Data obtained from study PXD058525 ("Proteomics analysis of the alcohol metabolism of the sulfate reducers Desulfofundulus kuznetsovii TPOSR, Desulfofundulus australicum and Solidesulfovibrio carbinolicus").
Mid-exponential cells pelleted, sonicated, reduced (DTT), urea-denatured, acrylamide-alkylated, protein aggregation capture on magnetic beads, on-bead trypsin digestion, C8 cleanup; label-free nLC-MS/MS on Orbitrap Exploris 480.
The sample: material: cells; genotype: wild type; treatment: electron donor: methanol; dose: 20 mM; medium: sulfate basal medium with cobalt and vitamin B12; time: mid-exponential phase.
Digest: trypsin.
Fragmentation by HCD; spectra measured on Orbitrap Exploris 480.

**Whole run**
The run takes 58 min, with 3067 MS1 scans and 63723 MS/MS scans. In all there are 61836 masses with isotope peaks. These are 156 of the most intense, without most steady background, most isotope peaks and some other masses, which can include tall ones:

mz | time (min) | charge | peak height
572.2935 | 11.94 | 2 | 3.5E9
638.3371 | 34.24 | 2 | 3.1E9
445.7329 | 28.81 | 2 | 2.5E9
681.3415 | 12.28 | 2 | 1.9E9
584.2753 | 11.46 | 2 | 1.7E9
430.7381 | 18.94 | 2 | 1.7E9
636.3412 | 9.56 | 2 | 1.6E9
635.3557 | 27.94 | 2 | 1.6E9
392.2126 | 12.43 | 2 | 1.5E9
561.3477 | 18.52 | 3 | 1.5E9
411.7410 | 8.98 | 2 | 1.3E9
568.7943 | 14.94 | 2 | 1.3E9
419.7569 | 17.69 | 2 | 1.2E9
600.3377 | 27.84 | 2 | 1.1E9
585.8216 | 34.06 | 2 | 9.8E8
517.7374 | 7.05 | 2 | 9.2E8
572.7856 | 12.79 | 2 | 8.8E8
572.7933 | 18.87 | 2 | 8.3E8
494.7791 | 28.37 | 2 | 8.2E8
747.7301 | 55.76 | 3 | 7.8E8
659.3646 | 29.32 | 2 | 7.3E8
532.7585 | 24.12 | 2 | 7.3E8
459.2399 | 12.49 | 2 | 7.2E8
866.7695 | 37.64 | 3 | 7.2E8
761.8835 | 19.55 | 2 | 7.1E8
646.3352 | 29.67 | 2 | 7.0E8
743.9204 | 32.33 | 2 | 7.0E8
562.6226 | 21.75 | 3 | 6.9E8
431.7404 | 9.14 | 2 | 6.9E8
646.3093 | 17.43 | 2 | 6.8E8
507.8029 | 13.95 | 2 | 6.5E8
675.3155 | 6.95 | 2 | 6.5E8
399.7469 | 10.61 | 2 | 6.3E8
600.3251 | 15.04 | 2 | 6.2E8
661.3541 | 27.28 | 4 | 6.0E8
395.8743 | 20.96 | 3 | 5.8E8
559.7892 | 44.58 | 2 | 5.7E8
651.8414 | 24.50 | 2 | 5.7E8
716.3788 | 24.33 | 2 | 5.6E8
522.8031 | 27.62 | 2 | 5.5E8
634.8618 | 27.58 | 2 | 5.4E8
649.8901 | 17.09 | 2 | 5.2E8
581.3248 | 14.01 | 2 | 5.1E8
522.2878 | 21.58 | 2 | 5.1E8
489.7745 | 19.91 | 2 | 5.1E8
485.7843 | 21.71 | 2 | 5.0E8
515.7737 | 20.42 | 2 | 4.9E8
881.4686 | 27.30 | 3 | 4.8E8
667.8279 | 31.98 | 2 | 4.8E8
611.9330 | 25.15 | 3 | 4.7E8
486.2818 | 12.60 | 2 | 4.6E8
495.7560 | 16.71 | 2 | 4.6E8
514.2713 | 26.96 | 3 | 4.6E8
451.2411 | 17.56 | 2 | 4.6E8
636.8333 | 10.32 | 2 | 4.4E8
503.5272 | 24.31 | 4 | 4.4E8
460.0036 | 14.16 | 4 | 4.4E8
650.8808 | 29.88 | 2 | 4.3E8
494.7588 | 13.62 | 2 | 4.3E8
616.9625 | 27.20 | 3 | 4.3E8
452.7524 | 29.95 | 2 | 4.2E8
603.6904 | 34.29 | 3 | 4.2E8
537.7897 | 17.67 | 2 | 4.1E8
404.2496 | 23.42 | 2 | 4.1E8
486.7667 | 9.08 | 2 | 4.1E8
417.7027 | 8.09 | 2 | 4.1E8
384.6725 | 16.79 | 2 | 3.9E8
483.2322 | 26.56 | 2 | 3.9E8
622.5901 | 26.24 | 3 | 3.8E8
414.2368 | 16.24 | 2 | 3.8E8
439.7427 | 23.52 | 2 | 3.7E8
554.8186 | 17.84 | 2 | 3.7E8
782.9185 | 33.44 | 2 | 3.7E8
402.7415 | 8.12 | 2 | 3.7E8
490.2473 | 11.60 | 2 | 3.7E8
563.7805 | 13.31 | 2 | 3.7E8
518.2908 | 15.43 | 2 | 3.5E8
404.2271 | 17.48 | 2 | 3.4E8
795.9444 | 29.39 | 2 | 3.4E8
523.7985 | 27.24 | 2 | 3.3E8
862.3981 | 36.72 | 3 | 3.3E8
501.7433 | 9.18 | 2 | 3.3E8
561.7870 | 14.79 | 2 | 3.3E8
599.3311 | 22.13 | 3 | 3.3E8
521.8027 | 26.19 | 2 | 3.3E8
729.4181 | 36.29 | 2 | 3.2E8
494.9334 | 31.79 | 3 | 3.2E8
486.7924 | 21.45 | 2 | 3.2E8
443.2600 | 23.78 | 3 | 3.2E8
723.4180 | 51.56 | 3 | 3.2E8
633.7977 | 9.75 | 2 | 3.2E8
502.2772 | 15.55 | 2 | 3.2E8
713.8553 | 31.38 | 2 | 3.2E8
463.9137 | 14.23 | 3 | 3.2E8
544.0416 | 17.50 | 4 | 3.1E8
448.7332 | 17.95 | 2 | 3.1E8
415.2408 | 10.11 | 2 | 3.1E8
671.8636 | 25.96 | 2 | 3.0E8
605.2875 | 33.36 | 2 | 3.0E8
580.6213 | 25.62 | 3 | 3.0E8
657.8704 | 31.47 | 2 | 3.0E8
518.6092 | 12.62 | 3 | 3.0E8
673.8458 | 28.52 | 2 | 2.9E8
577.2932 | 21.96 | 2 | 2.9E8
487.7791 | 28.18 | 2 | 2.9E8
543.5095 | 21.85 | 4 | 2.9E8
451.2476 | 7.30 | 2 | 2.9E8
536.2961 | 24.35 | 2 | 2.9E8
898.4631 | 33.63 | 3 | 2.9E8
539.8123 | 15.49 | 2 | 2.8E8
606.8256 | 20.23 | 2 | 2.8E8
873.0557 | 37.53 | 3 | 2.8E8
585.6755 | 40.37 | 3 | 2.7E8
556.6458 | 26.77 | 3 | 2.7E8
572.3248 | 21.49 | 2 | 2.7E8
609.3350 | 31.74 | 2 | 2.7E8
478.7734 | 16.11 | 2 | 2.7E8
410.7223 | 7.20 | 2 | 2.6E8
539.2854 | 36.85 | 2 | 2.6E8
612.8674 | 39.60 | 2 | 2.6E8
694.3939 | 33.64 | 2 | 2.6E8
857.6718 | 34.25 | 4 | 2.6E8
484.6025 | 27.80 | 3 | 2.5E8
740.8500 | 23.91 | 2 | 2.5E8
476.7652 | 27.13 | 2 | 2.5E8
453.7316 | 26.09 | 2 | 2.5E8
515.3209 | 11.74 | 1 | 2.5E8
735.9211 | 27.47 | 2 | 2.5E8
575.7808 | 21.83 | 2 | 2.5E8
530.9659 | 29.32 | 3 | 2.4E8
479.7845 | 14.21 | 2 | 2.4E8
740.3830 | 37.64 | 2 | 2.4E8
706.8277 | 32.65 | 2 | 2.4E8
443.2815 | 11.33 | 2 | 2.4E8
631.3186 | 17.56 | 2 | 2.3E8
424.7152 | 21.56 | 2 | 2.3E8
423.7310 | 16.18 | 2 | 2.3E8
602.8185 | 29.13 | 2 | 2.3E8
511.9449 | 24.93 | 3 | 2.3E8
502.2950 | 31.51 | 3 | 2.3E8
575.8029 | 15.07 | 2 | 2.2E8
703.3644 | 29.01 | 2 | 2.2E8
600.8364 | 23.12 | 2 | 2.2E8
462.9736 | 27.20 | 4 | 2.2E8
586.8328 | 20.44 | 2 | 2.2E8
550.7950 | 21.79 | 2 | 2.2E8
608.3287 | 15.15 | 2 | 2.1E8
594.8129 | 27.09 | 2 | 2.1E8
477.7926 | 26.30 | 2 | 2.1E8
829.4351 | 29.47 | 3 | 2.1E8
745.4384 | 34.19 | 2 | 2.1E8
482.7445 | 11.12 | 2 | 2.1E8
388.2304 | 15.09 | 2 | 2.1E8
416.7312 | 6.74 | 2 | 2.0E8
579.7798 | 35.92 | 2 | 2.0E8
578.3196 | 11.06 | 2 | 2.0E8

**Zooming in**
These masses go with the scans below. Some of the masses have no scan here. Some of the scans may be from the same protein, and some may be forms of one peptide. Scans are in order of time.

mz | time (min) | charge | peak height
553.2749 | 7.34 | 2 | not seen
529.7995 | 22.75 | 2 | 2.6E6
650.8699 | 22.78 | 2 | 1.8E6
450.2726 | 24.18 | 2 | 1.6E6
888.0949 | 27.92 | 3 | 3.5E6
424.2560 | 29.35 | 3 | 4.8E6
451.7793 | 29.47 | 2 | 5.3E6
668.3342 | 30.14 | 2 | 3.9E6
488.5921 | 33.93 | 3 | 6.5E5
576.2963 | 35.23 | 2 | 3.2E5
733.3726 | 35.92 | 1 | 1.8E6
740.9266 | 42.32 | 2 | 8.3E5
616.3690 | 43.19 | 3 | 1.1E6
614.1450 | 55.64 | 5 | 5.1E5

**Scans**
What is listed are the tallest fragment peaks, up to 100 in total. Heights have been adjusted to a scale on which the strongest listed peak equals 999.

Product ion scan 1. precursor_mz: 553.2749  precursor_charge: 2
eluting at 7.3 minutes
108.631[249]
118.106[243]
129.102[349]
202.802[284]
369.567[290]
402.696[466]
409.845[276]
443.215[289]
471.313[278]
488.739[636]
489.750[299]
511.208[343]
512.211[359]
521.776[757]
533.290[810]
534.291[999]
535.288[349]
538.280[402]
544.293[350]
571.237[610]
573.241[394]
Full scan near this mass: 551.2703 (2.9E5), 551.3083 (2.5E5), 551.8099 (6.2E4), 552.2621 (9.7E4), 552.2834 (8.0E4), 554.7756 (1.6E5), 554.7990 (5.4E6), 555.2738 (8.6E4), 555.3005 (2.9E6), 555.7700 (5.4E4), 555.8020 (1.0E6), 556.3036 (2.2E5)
Peak identities: -
Best candidate: no confident match

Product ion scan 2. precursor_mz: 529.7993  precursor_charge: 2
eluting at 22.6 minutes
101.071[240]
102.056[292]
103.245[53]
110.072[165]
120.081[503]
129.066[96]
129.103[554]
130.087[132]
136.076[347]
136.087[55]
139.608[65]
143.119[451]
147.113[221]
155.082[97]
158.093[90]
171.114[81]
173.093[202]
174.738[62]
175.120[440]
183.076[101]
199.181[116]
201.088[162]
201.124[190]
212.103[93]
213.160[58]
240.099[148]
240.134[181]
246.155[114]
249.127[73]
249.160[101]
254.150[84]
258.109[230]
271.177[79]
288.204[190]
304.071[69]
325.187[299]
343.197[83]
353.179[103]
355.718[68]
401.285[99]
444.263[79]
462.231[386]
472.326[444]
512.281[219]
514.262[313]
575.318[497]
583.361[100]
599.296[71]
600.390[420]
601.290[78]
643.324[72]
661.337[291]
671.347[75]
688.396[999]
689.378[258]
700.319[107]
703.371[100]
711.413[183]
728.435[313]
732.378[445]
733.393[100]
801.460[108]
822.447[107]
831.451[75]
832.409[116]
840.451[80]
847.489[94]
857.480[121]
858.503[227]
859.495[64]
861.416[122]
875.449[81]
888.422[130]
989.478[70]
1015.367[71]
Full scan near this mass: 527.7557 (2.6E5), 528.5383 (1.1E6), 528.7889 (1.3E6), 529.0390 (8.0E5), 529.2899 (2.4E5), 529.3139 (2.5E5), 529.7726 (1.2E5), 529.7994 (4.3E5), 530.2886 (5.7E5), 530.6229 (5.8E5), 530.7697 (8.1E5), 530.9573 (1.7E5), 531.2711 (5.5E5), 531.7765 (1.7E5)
Peak identities: y1 at 175.120, y2 at 246.155, y4 at 462.231, y5 at 575.318, y6 at 688.396, y8 at 858.503, b2 at 201.088, b3 at 258.109, y1-NH3 at 158.093, b2-H2O at 183.076, b3-H2O at 240.099, b4-H2O at 353.179, a1 at 102.056, a2 at 173.093
Best candidate: EAGIILSEAR - 0.98
Protein: histidine kinase (C3Y92_04550, A0A4P6HKX0, Solidesulfovibrio carbinolicus)
Likely co-fragmented peptide: KQGEAFAEQQALLR (3+), giving y2 at 288.204, y3 at 401.285, y4 at 472.326, b5 at 514.262, y7 at 857.480, b8 at 861.416

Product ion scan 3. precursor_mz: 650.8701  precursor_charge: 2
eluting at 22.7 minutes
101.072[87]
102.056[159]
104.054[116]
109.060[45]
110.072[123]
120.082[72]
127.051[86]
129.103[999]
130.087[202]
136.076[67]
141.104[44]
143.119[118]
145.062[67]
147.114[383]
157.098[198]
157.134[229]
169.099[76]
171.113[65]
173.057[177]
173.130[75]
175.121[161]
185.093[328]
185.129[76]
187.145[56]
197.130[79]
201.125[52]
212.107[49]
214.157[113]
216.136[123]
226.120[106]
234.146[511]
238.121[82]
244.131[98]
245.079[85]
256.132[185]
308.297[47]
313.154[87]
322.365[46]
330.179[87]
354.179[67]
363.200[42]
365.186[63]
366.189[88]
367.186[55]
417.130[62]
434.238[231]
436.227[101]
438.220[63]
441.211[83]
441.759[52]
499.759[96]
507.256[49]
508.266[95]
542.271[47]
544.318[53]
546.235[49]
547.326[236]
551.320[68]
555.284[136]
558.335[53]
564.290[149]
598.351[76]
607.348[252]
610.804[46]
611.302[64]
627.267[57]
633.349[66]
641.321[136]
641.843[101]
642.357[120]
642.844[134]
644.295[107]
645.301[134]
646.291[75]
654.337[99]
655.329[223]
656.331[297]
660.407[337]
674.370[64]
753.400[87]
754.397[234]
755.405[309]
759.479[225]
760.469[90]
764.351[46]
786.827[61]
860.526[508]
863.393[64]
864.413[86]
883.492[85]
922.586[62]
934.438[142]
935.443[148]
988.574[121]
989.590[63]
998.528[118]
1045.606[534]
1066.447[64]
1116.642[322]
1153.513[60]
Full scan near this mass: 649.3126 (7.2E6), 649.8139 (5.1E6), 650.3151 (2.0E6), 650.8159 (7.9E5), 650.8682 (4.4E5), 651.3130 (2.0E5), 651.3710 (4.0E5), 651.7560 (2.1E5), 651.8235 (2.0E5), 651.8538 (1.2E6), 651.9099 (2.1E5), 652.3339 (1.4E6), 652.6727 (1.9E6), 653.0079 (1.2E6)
Peak identities: y1 at 175.121, y3 at 363.200, y4 at 434.238, y5 at 547.326, y6 at 660.407, y7 at 759.479, y8 at 860.526, y9 at 988.574, y10 at 1045.606, y11 at 1116.642, y12 2+ at 607.348, b2 at 185.093, b3 at 256.132, b4 at 313.154, b5 at 441.211, b7 at 641.321, b8 at 754.397, y12-H2O 2+ at 598.351, b3-H2O at 238.121, a2 at 157.098, precursor-NH3 2+ at 642.357, int(PAG) at 226.120, int(PAGQ) at 354.179, Imm-Q at 101.072
Best candidate: SPAGQTVLLATSR - 0.99
Protein: histidine kinase (C3Y92_04550, A0A4P6HKX0, Solidesulfovibrio carbinolicus)
Likely co-fragmented peptide: GDEDKVFAAMSK (2+), giving y1 at 147.114, b2 at 173.057, y2 at 234.146, y3 at 365.186, b4 at 417.130, y4 at 436.227, b6 at 644.295, y7 at 753.400

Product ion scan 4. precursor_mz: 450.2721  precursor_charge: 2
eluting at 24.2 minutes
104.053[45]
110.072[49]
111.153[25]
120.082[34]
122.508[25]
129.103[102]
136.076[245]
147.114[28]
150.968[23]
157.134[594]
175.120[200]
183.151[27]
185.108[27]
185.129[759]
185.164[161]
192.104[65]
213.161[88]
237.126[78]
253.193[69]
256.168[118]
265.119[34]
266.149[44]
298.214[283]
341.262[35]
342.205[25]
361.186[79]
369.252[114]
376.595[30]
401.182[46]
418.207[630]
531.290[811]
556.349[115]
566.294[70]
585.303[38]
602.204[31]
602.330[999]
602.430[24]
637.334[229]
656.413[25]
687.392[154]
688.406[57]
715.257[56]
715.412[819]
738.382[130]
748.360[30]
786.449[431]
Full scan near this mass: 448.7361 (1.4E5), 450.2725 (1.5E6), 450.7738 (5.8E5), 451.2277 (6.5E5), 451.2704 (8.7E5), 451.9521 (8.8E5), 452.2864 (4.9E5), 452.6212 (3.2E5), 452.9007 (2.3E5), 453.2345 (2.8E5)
Peak identities: y1 at 175.120, y3 at 361.186, y4 at 418.207, y5 at 531.290, y5 2+ at 266.149, y6 at 602.330, y7 at 715.412, y8 at 786.449, b2 at 185.129, b3 at 298.214, b4 at 369.252, y4-NH3 at 401.182, y6-NH3 at 585.303, a2 at 157.134, int(ALA) at 256.168
Best candidate: LALALGGER - 0.99
Protein: DUF1501 domain-containing protein (C3Y92_15360, A0A4V0YR46, Solidesulfovibrio carbinolicus)

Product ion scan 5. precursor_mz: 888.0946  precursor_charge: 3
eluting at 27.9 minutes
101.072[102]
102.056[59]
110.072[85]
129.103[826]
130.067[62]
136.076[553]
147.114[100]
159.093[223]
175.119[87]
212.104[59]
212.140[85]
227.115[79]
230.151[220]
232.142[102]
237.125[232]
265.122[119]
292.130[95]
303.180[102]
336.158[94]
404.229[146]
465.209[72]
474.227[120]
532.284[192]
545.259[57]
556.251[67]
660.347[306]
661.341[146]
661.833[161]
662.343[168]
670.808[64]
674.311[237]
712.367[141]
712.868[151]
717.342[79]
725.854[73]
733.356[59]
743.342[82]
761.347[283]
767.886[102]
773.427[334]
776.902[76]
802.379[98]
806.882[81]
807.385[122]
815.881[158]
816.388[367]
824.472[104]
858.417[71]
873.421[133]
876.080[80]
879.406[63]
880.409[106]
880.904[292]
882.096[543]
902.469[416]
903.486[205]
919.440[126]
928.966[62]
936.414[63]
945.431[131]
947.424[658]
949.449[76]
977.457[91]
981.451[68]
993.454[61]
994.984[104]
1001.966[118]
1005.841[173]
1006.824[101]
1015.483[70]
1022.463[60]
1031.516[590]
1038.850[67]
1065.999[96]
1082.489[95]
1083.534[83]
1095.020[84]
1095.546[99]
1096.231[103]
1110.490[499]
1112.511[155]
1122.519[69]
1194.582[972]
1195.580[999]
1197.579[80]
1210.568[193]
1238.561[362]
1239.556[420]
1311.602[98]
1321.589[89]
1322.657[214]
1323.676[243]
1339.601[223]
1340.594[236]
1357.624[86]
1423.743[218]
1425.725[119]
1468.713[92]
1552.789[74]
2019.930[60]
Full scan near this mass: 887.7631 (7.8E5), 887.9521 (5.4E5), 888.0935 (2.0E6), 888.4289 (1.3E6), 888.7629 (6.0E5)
Peak identities: y1 at 175.119, y2 at 232.142, y3 at 303.180, y4 at 404.229, y5 at 532.284, y6 at 660.347, y7 at 773.427, y8 at 902.469, y9 at 1031.516, y10 at 1194.582, y11 at 1322.657, y11 2+ at 661.833, y12 at 1423.743, y12 2+ at 712.367, y13 at 1552.789, y13 2+ at 776.902, y14 2+ at 858.417, y16 2+ at 994.984, y18 2+ at 1095.020, b4 at 474.227, b5 at 545.259, b6 at 674.311, b7 at 761.347, b8 at 947.424, b9 at 1110.490, b10 at 1239.556, b11 at 1340.594, b11 2+ at 670.808, b13 2+ at 816.388, b14 2+ at 880.904, b15 2+ at 945.431, b16 2+ at 1001.966, b17 2+ at 1065.999, y13-H2O 2+ at 767.886, b2-NH3 at 227.115, b7-H2O at 743.342, b8-H2O 2+ at 465.209, b13-H2O 2+ at 807.385, b15-H2O 2+ at 936.414, b16-NH3 2+ at 993.454, a7 at 733.356, precursor-H2O 3+ at 882.096, int(TK-H2O) at 212.140, int(TK) at 230.151, Imm-Q at 101.072, Imm-E at 102.056, Imm-Y at 136.076, Imm-W at 159.093, y12 2+ isotope at 712.868, y10 isotope at 1195.580
Best candidate: SRTEAESWYQ[Deamidated]TKYEELQQTAGR - 0.95
Protein: Keratin, type II cytoskeletal 5 (KRT5, P13647, Homo sapiens) (or a close relative), a common contaminant

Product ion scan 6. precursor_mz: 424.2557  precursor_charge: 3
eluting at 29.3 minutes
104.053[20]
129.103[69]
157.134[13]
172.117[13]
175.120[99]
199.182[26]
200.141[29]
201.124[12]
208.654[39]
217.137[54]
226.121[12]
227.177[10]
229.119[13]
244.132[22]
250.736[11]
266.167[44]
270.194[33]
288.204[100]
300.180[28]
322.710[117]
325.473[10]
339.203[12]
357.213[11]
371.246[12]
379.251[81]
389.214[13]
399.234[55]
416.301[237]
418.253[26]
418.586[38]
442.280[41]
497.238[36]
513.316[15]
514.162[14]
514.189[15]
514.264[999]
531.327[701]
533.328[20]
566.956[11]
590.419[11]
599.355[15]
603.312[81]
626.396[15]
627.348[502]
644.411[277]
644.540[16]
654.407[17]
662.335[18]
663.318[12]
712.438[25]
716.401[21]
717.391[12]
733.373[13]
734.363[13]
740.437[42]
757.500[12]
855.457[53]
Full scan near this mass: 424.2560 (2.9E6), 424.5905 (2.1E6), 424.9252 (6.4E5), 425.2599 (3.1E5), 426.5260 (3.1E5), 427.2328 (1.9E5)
Peak identities: y1 at 175.120, y2 at 288.204, y3 at 416.301, y3 2+ at 208.654, y4 at 531.327, y4 2+ at 266.167, y5 at 644.411, y5 2+ at 322.710, y6 at 757.500, y6 2+ at 379.251, b2 at 270.194, b3 at 399.234, b4 at 514.264, b5 at 627.348, b6 at 740.437, b7 at 855.457, y3-NH3 2+ at 200.141, y4-H2O at 513.316, y5-H2O at 626.396, b4-NH3 at 497.238, a3 at 371.246, a5 at 599.355, a6 at 712.438, precursor-H2O 3+ at 418.253, int(IL-CO) at 199.182, int(DI-CO) at 201.124, int(IL) at 227.177, int(DI) at 229.119, int(DK) at 244.132, int(LDK) at 357.213, precursor-H2O 3+ isotope at 418.586
Best candidate: RLEDILDKIR - 0.99
Protein: histidine kinase (C3Y92_04550, A0A4P6HKX0, Solidesulfovibrio carbinolicus)

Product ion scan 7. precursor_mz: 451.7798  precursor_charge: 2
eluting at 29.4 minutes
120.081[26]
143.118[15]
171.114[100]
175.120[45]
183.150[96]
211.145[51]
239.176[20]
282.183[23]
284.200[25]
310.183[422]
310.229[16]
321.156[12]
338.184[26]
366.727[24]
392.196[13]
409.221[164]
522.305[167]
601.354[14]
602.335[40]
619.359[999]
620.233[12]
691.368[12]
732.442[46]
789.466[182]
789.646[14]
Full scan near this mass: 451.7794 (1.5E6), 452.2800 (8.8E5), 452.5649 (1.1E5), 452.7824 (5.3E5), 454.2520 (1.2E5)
Peak identities: y1 at 175.120, y2 at 338.184, y3 at 409.221, y4 at 522.305, y5 at 619.359, y5 2+ at 310.183, y6 at 732.442, y6 2+ at 366.727, y7 at 789.466, b2 at 171.114, b3 at 284.200, y2-NH3 at 321.156, y3-NH3 at 392.196, y5-NH3 at 602.335, a2 at 143.118, int(LP-CO) at 183.150, int(LP) at 211.145, int(PLA) at 282.183
Best candidate: LGLPLAYR - 0.99
Protein: histidine kinase (C3Y92_04550, A0A4P6HKX0, Solidesulfovibrio carbinolicus)

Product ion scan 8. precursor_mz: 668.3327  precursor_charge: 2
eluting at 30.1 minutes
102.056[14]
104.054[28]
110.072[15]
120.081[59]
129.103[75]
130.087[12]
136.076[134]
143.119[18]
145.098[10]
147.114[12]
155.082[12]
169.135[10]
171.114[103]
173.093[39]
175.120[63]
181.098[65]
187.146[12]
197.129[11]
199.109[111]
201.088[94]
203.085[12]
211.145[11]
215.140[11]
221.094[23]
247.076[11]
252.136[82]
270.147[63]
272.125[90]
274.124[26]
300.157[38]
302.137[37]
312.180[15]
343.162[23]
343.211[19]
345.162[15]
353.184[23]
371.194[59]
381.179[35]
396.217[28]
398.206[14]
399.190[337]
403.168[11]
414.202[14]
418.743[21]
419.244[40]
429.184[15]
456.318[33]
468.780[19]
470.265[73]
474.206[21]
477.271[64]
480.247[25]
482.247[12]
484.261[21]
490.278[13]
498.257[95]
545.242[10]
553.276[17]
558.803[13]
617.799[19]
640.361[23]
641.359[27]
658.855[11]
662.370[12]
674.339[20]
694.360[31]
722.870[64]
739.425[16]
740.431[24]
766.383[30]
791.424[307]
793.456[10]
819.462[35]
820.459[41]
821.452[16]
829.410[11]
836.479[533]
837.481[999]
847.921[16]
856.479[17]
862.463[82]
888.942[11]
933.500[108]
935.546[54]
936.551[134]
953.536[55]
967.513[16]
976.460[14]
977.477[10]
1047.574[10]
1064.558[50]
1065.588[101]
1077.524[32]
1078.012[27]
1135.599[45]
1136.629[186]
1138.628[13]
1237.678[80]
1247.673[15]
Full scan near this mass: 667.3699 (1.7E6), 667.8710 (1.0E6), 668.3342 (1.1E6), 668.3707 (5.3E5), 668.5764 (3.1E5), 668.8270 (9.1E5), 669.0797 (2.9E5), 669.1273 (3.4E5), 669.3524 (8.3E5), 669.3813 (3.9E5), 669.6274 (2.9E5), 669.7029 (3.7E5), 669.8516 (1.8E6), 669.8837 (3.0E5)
Peak identities: y1 at 175.120, y3 at 343.211, y4 at 490.278, y7 at 791.424, y7 2+ at 396.217, y8 at 862.463, y9 at 933.500, b2 at 201.088, b3 at 272.125, b4 at 403.168, b5 at 474.206, b6 at 545.242, a2 at 173.093, Imm-E at 102.056, Imm-M at 104.054, Imm-F at 120.081
Best candidate: AEAMAAPGFFPAR - 0.99
Protein: histidine kinase (C3Y92_04550, A0A4P6HKX0, Solidesulfovibrio carbinolicus)

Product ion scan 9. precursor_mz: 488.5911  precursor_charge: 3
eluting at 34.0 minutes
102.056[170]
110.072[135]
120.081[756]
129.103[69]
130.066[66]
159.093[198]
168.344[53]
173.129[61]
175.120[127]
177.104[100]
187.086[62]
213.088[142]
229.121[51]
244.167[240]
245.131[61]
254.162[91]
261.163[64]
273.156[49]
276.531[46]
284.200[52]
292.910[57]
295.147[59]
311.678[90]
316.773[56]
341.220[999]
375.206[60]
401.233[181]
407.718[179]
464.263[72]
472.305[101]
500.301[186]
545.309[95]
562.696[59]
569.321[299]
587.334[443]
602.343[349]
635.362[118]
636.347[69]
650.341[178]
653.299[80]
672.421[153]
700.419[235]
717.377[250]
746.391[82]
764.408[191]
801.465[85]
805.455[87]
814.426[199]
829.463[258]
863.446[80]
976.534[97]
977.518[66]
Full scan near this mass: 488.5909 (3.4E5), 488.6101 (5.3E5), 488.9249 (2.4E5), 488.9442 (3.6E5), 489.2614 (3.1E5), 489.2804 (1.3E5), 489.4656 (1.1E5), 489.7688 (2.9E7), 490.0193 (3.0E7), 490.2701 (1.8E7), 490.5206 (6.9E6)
Peak identities: y1 at 175.120, y4 at 602.343, y5 at 717.377, y6 at 814.426, y6 2+ at 407.718, b5 at 464.263, b6 at 650.341, a2 at 129.103, Imm-H at 110.072, Imm-W at 159.093
Best candidate: VGHGLWPDWQLR - 0.85
Protein: Glycosyl transferase family 2 (C3Y92_18425, A0A4P6HPS2, Solidesulfovibrio carbinolicus)

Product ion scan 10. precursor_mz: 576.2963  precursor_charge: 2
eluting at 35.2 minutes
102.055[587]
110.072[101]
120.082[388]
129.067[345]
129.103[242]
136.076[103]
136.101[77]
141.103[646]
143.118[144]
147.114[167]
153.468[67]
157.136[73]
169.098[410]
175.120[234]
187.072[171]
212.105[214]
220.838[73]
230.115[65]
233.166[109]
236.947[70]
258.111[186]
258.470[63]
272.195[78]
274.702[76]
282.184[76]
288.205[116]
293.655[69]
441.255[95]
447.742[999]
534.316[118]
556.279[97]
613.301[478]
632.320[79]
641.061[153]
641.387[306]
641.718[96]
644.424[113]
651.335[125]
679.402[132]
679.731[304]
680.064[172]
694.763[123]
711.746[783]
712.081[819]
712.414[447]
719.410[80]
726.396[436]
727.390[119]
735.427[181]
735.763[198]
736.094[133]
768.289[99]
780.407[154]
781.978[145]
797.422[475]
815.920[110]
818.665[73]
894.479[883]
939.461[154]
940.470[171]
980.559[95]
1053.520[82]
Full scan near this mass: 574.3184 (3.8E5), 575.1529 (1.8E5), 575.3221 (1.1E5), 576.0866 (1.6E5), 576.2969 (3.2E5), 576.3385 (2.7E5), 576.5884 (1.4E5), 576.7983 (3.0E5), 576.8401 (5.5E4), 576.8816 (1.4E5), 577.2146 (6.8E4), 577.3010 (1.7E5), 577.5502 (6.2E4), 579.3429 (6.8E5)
Peak identities: y1 at 147.114, y3 at 441.255, y4 at 556.279, y5 at 613.301, y6 at 726.396, y7 at 797.422, y8 at 894.479, y8 2+ at 447.742, b2 at 129.067, b3 at 258.111, y1-H2O at 129.103, y7-NH3 at 780.407, a3 at 230.115, int(PAL) at 282.184, Imm-E at 102.055, Imm-F at 120.082
Best candidate: AGEPALGDFFK - 0.99
Protein: Glycosyl transferase family 2 (C3Y92_18425, A0A4P6HPS2, Solidesulfovibrio carbinolicus)

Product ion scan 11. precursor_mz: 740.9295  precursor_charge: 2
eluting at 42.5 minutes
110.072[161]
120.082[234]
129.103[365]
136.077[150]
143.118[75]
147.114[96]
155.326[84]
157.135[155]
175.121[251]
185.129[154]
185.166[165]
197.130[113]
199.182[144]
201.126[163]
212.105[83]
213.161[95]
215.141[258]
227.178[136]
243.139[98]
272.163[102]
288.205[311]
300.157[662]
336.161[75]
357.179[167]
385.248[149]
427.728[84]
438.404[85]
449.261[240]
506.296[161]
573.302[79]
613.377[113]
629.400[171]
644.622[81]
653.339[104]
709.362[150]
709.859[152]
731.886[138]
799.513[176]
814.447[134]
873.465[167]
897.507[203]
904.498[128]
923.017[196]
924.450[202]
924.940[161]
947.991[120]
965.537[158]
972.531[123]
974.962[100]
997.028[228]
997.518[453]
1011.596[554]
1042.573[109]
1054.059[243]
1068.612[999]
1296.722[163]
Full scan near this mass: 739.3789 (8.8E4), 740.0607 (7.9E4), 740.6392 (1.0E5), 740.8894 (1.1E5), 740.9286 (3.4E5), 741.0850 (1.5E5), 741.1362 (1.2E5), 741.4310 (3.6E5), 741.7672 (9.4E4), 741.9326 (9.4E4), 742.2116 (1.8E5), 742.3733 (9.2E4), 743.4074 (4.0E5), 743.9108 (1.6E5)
Peak identities: y1 at 175.121, y2 at 288.205, y5 at 629.400, y7 at 799.513, y9 at 1011.596, y9 2+ at 506.296, y10 at 1068.612, y12 at 1296.722, b2 at 185.129, b3 at 300.157, b10 at 965.537, y8-NH3 at 897.507, y8-NH3 2+ at 449.261, a2 at 157.135, a3 at 272.163, int(VL-CO) at 185.166, int(LL-CO) at 199.182, int(VL) at 213.161, int(LL) at 227.178, int(ADIG) at 357.179
Best candidate: IADIGPDAVLLDLR - 0.99
Protein: histidine kinase (C3Y92_04550, A0A4P6HKX0, Solidesulfovibrio carbinolicus)

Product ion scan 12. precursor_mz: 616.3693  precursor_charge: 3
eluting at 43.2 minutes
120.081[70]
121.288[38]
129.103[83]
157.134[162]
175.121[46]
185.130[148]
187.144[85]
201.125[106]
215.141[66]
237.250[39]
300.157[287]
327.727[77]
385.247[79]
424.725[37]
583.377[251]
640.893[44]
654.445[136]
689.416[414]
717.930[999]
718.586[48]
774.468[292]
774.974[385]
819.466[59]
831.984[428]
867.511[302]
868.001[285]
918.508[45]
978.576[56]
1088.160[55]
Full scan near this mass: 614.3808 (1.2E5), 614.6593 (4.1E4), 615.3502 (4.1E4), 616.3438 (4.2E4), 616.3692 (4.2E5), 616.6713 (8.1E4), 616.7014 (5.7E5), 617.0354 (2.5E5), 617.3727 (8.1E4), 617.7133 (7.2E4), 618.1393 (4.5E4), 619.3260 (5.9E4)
Against scan 11, the neutral mass is about 366.24 Da heavier. The peaks in common include scan 11's b2, b3 and y1. Shifted by that mass, divided by the ion's charge: that scan's y2 to 654.445 (y5 here), y9 2+ to 689.416 (y12 2+ here).
Peak identities: y1 at 175.121, y5 at 654.445, y5 2+ at 327.727, y10 2+ at 583.377, y11 2+ at 640.893, y12 2+ at 689.416, y13 2+ at 717.930, y14 2+ at 774.468, y15 2+ at 831.984, y16 2+ at 867.511, b2 at 185.130, b3 at 300.157, a2 at 157.134, y14 2+ isotope at 774.974
Best candidate: IADIGPDAVLLDLRLPR - 0.99
Protein: histidine kinase (C3Y92_04550, A0A4P6HKX0, Solidesulfovibrio carbinolicus)

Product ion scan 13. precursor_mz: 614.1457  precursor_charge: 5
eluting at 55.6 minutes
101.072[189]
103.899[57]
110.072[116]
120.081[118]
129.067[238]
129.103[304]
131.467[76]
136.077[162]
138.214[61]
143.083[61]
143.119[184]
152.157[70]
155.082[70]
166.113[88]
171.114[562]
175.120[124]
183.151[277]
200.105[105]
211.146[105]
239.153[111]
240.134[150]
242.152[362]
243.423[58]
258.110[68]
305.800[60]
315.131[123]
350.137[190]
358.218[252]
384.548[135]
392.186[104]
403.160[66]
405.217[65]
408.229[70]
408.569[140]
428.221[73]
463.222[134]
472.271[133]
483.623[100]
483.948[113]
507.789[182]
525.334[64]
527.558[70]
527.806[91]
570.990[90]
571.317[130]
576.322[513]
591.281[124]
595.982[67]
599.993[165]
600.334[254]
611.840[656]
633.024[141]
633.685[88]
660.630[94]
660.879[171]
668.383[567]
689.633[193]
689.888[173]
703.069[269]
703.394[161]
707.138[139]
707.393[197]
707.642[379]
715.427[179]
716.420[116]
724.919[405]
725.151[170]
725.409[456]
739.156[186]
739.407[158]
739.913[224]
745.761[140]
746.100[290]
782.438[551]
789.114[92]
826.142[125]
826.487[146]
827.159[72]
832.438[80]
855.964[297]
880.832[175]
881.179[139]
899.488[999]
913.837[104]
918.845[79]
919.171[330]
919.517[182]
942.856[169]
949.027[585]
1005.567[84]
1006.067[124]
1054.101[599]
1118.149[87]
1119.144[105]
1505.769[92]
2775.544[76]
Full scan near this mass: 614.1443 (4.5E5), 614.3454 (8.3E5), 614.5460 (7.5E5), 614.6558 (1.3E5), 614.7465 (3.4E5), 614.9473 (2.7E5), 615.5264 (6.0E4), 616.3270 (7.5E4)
Peak identities: y1 at 175.120, y2 2+ at 166.113, y6 at 715.427, y6 2+ at 358.218, y8 2+ at 472.271, y9 2+ at 507.789, y10 2+ at 576.322, y10 3+ at 384.548, y11 2+ at 611.840, y11 3+ at 408.229, y12 2+ at 668.383, y13 2+ at 724.919, y13 3+ at 483.623, y14 2+ at 782.438, y15 2+ at 855.964, y15 3+ at 570.990, y16 2+ at 899.488, y16 3+ at 599.993, y17 2+ at 949.027, y17 3+ at 633.024, y18 2+ at 1005.567, y19 2+ at 1054.101, y19 3+ at 703.069, y20 2+ at 1118.149, y20 3+ at 745.761, y22 3+ at 826.142, y24 3+ at 918.845, b2 at 171.114, b3 at 242.152, b5 at 428.221, b6 at 591.281, b8 at 832.438, b21 2+ at 1119.144, y13-NH3 2+ at 716.420, a2 at 143.119, int(GA) at 129.067, int(AA) at 143.083, int(PI-CO) at 183.151, int(GAA) at 200.105, int(PI) at 211.146, int(AAD) at 258.110, int(GAAD) at 315.131, int(ADY) at 350.137, int(DYL) at 392.186, int(YLQ) at 405.217, int(ADYL) at 463.222, Imm-Q at 101.072, Imm-H at 110.072, Imm-F at 120.081, Imm-Y at 136.077, y20 3+ isotope at 746.100, y18 2+ isotope at 1006.067
Best candidate: LGAADYLQKPIVSFDLLAHALDAALERR - 0.99
Protein: histidine kinase (C3Y92_04550, A0A4P6HKX0, Solidesulfovibrio carbinolicus)

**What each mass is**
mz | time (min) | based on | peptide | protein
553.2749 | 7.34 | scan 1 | not assigned | -
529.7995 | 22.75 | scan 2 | EAGIILSEAR | histidine kinase (A0A4P6HKX0)
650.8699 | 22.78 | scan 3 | SPAGQTVLLATSR | histidine kinase (A0A4P6HKX0)
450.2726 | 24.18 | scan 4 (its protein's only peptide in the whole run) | LALALGGER | DUF1501 domain-containing protein (A0A4V0YR46) (rests on one peptide)
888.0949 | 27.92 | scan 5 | SRTEAESWYQ[Deamidated]TKYEELQQTAGR | KRT5 of Homo sapiens (or a close relative), a contaminant
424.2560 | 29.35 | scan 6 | RLEDILDKIR | histidine kinase (A0A4P6HKX0)
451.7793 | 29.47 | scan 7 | LGLPLAYR | histidine kinase (A0A4P6HKX0)
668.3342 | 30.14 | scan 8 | AEAMAAPGFFPAR | histidine kinase (A0A4P6HKX0)
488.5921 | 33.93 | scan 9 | VGHGLWPDWQLR | Glycosyl transferase family 2 (A0A4P6HPS2)
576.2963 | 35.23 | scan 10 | AGEPALGDFFK | Glycosyl transferase family 2 (A0A4P6HPS2)
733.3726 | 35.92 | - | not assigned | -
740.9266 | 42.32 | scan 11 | IADIGPDAVLLDLR | histidine kinase (A0A4P6HKX0)
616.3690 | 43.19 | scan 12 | IADIGPDAVLLDLRLPR | histidine kinase (A0A4P6HKX0)
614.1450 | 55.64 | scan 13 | LGAADYLQKPIVSFDLLAHALDAALERR | histidine kinase (A0A4P6HKX0)

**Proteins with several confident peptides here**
- Scans 2, 3, 6, 7, 8, 11, 12 and 13: 8 peptides of histidine kinase (C3Y92_04550, A0A4P6HKX0, Solidesulfovibrio carbinolicus). These scans cover residues 45-61, 98-125, 174-186, 305-324, 394-406 and 440-447 of its 513 residues.
- Scans 9 and 10: 2 peptides of Glycosyl transferase family 2 (C3Y92_18425, A0A4P6HPS2, Solidesulfovibrio carbinolicus). These scans cover residues 183-193 and 297-308 of its 405 residues.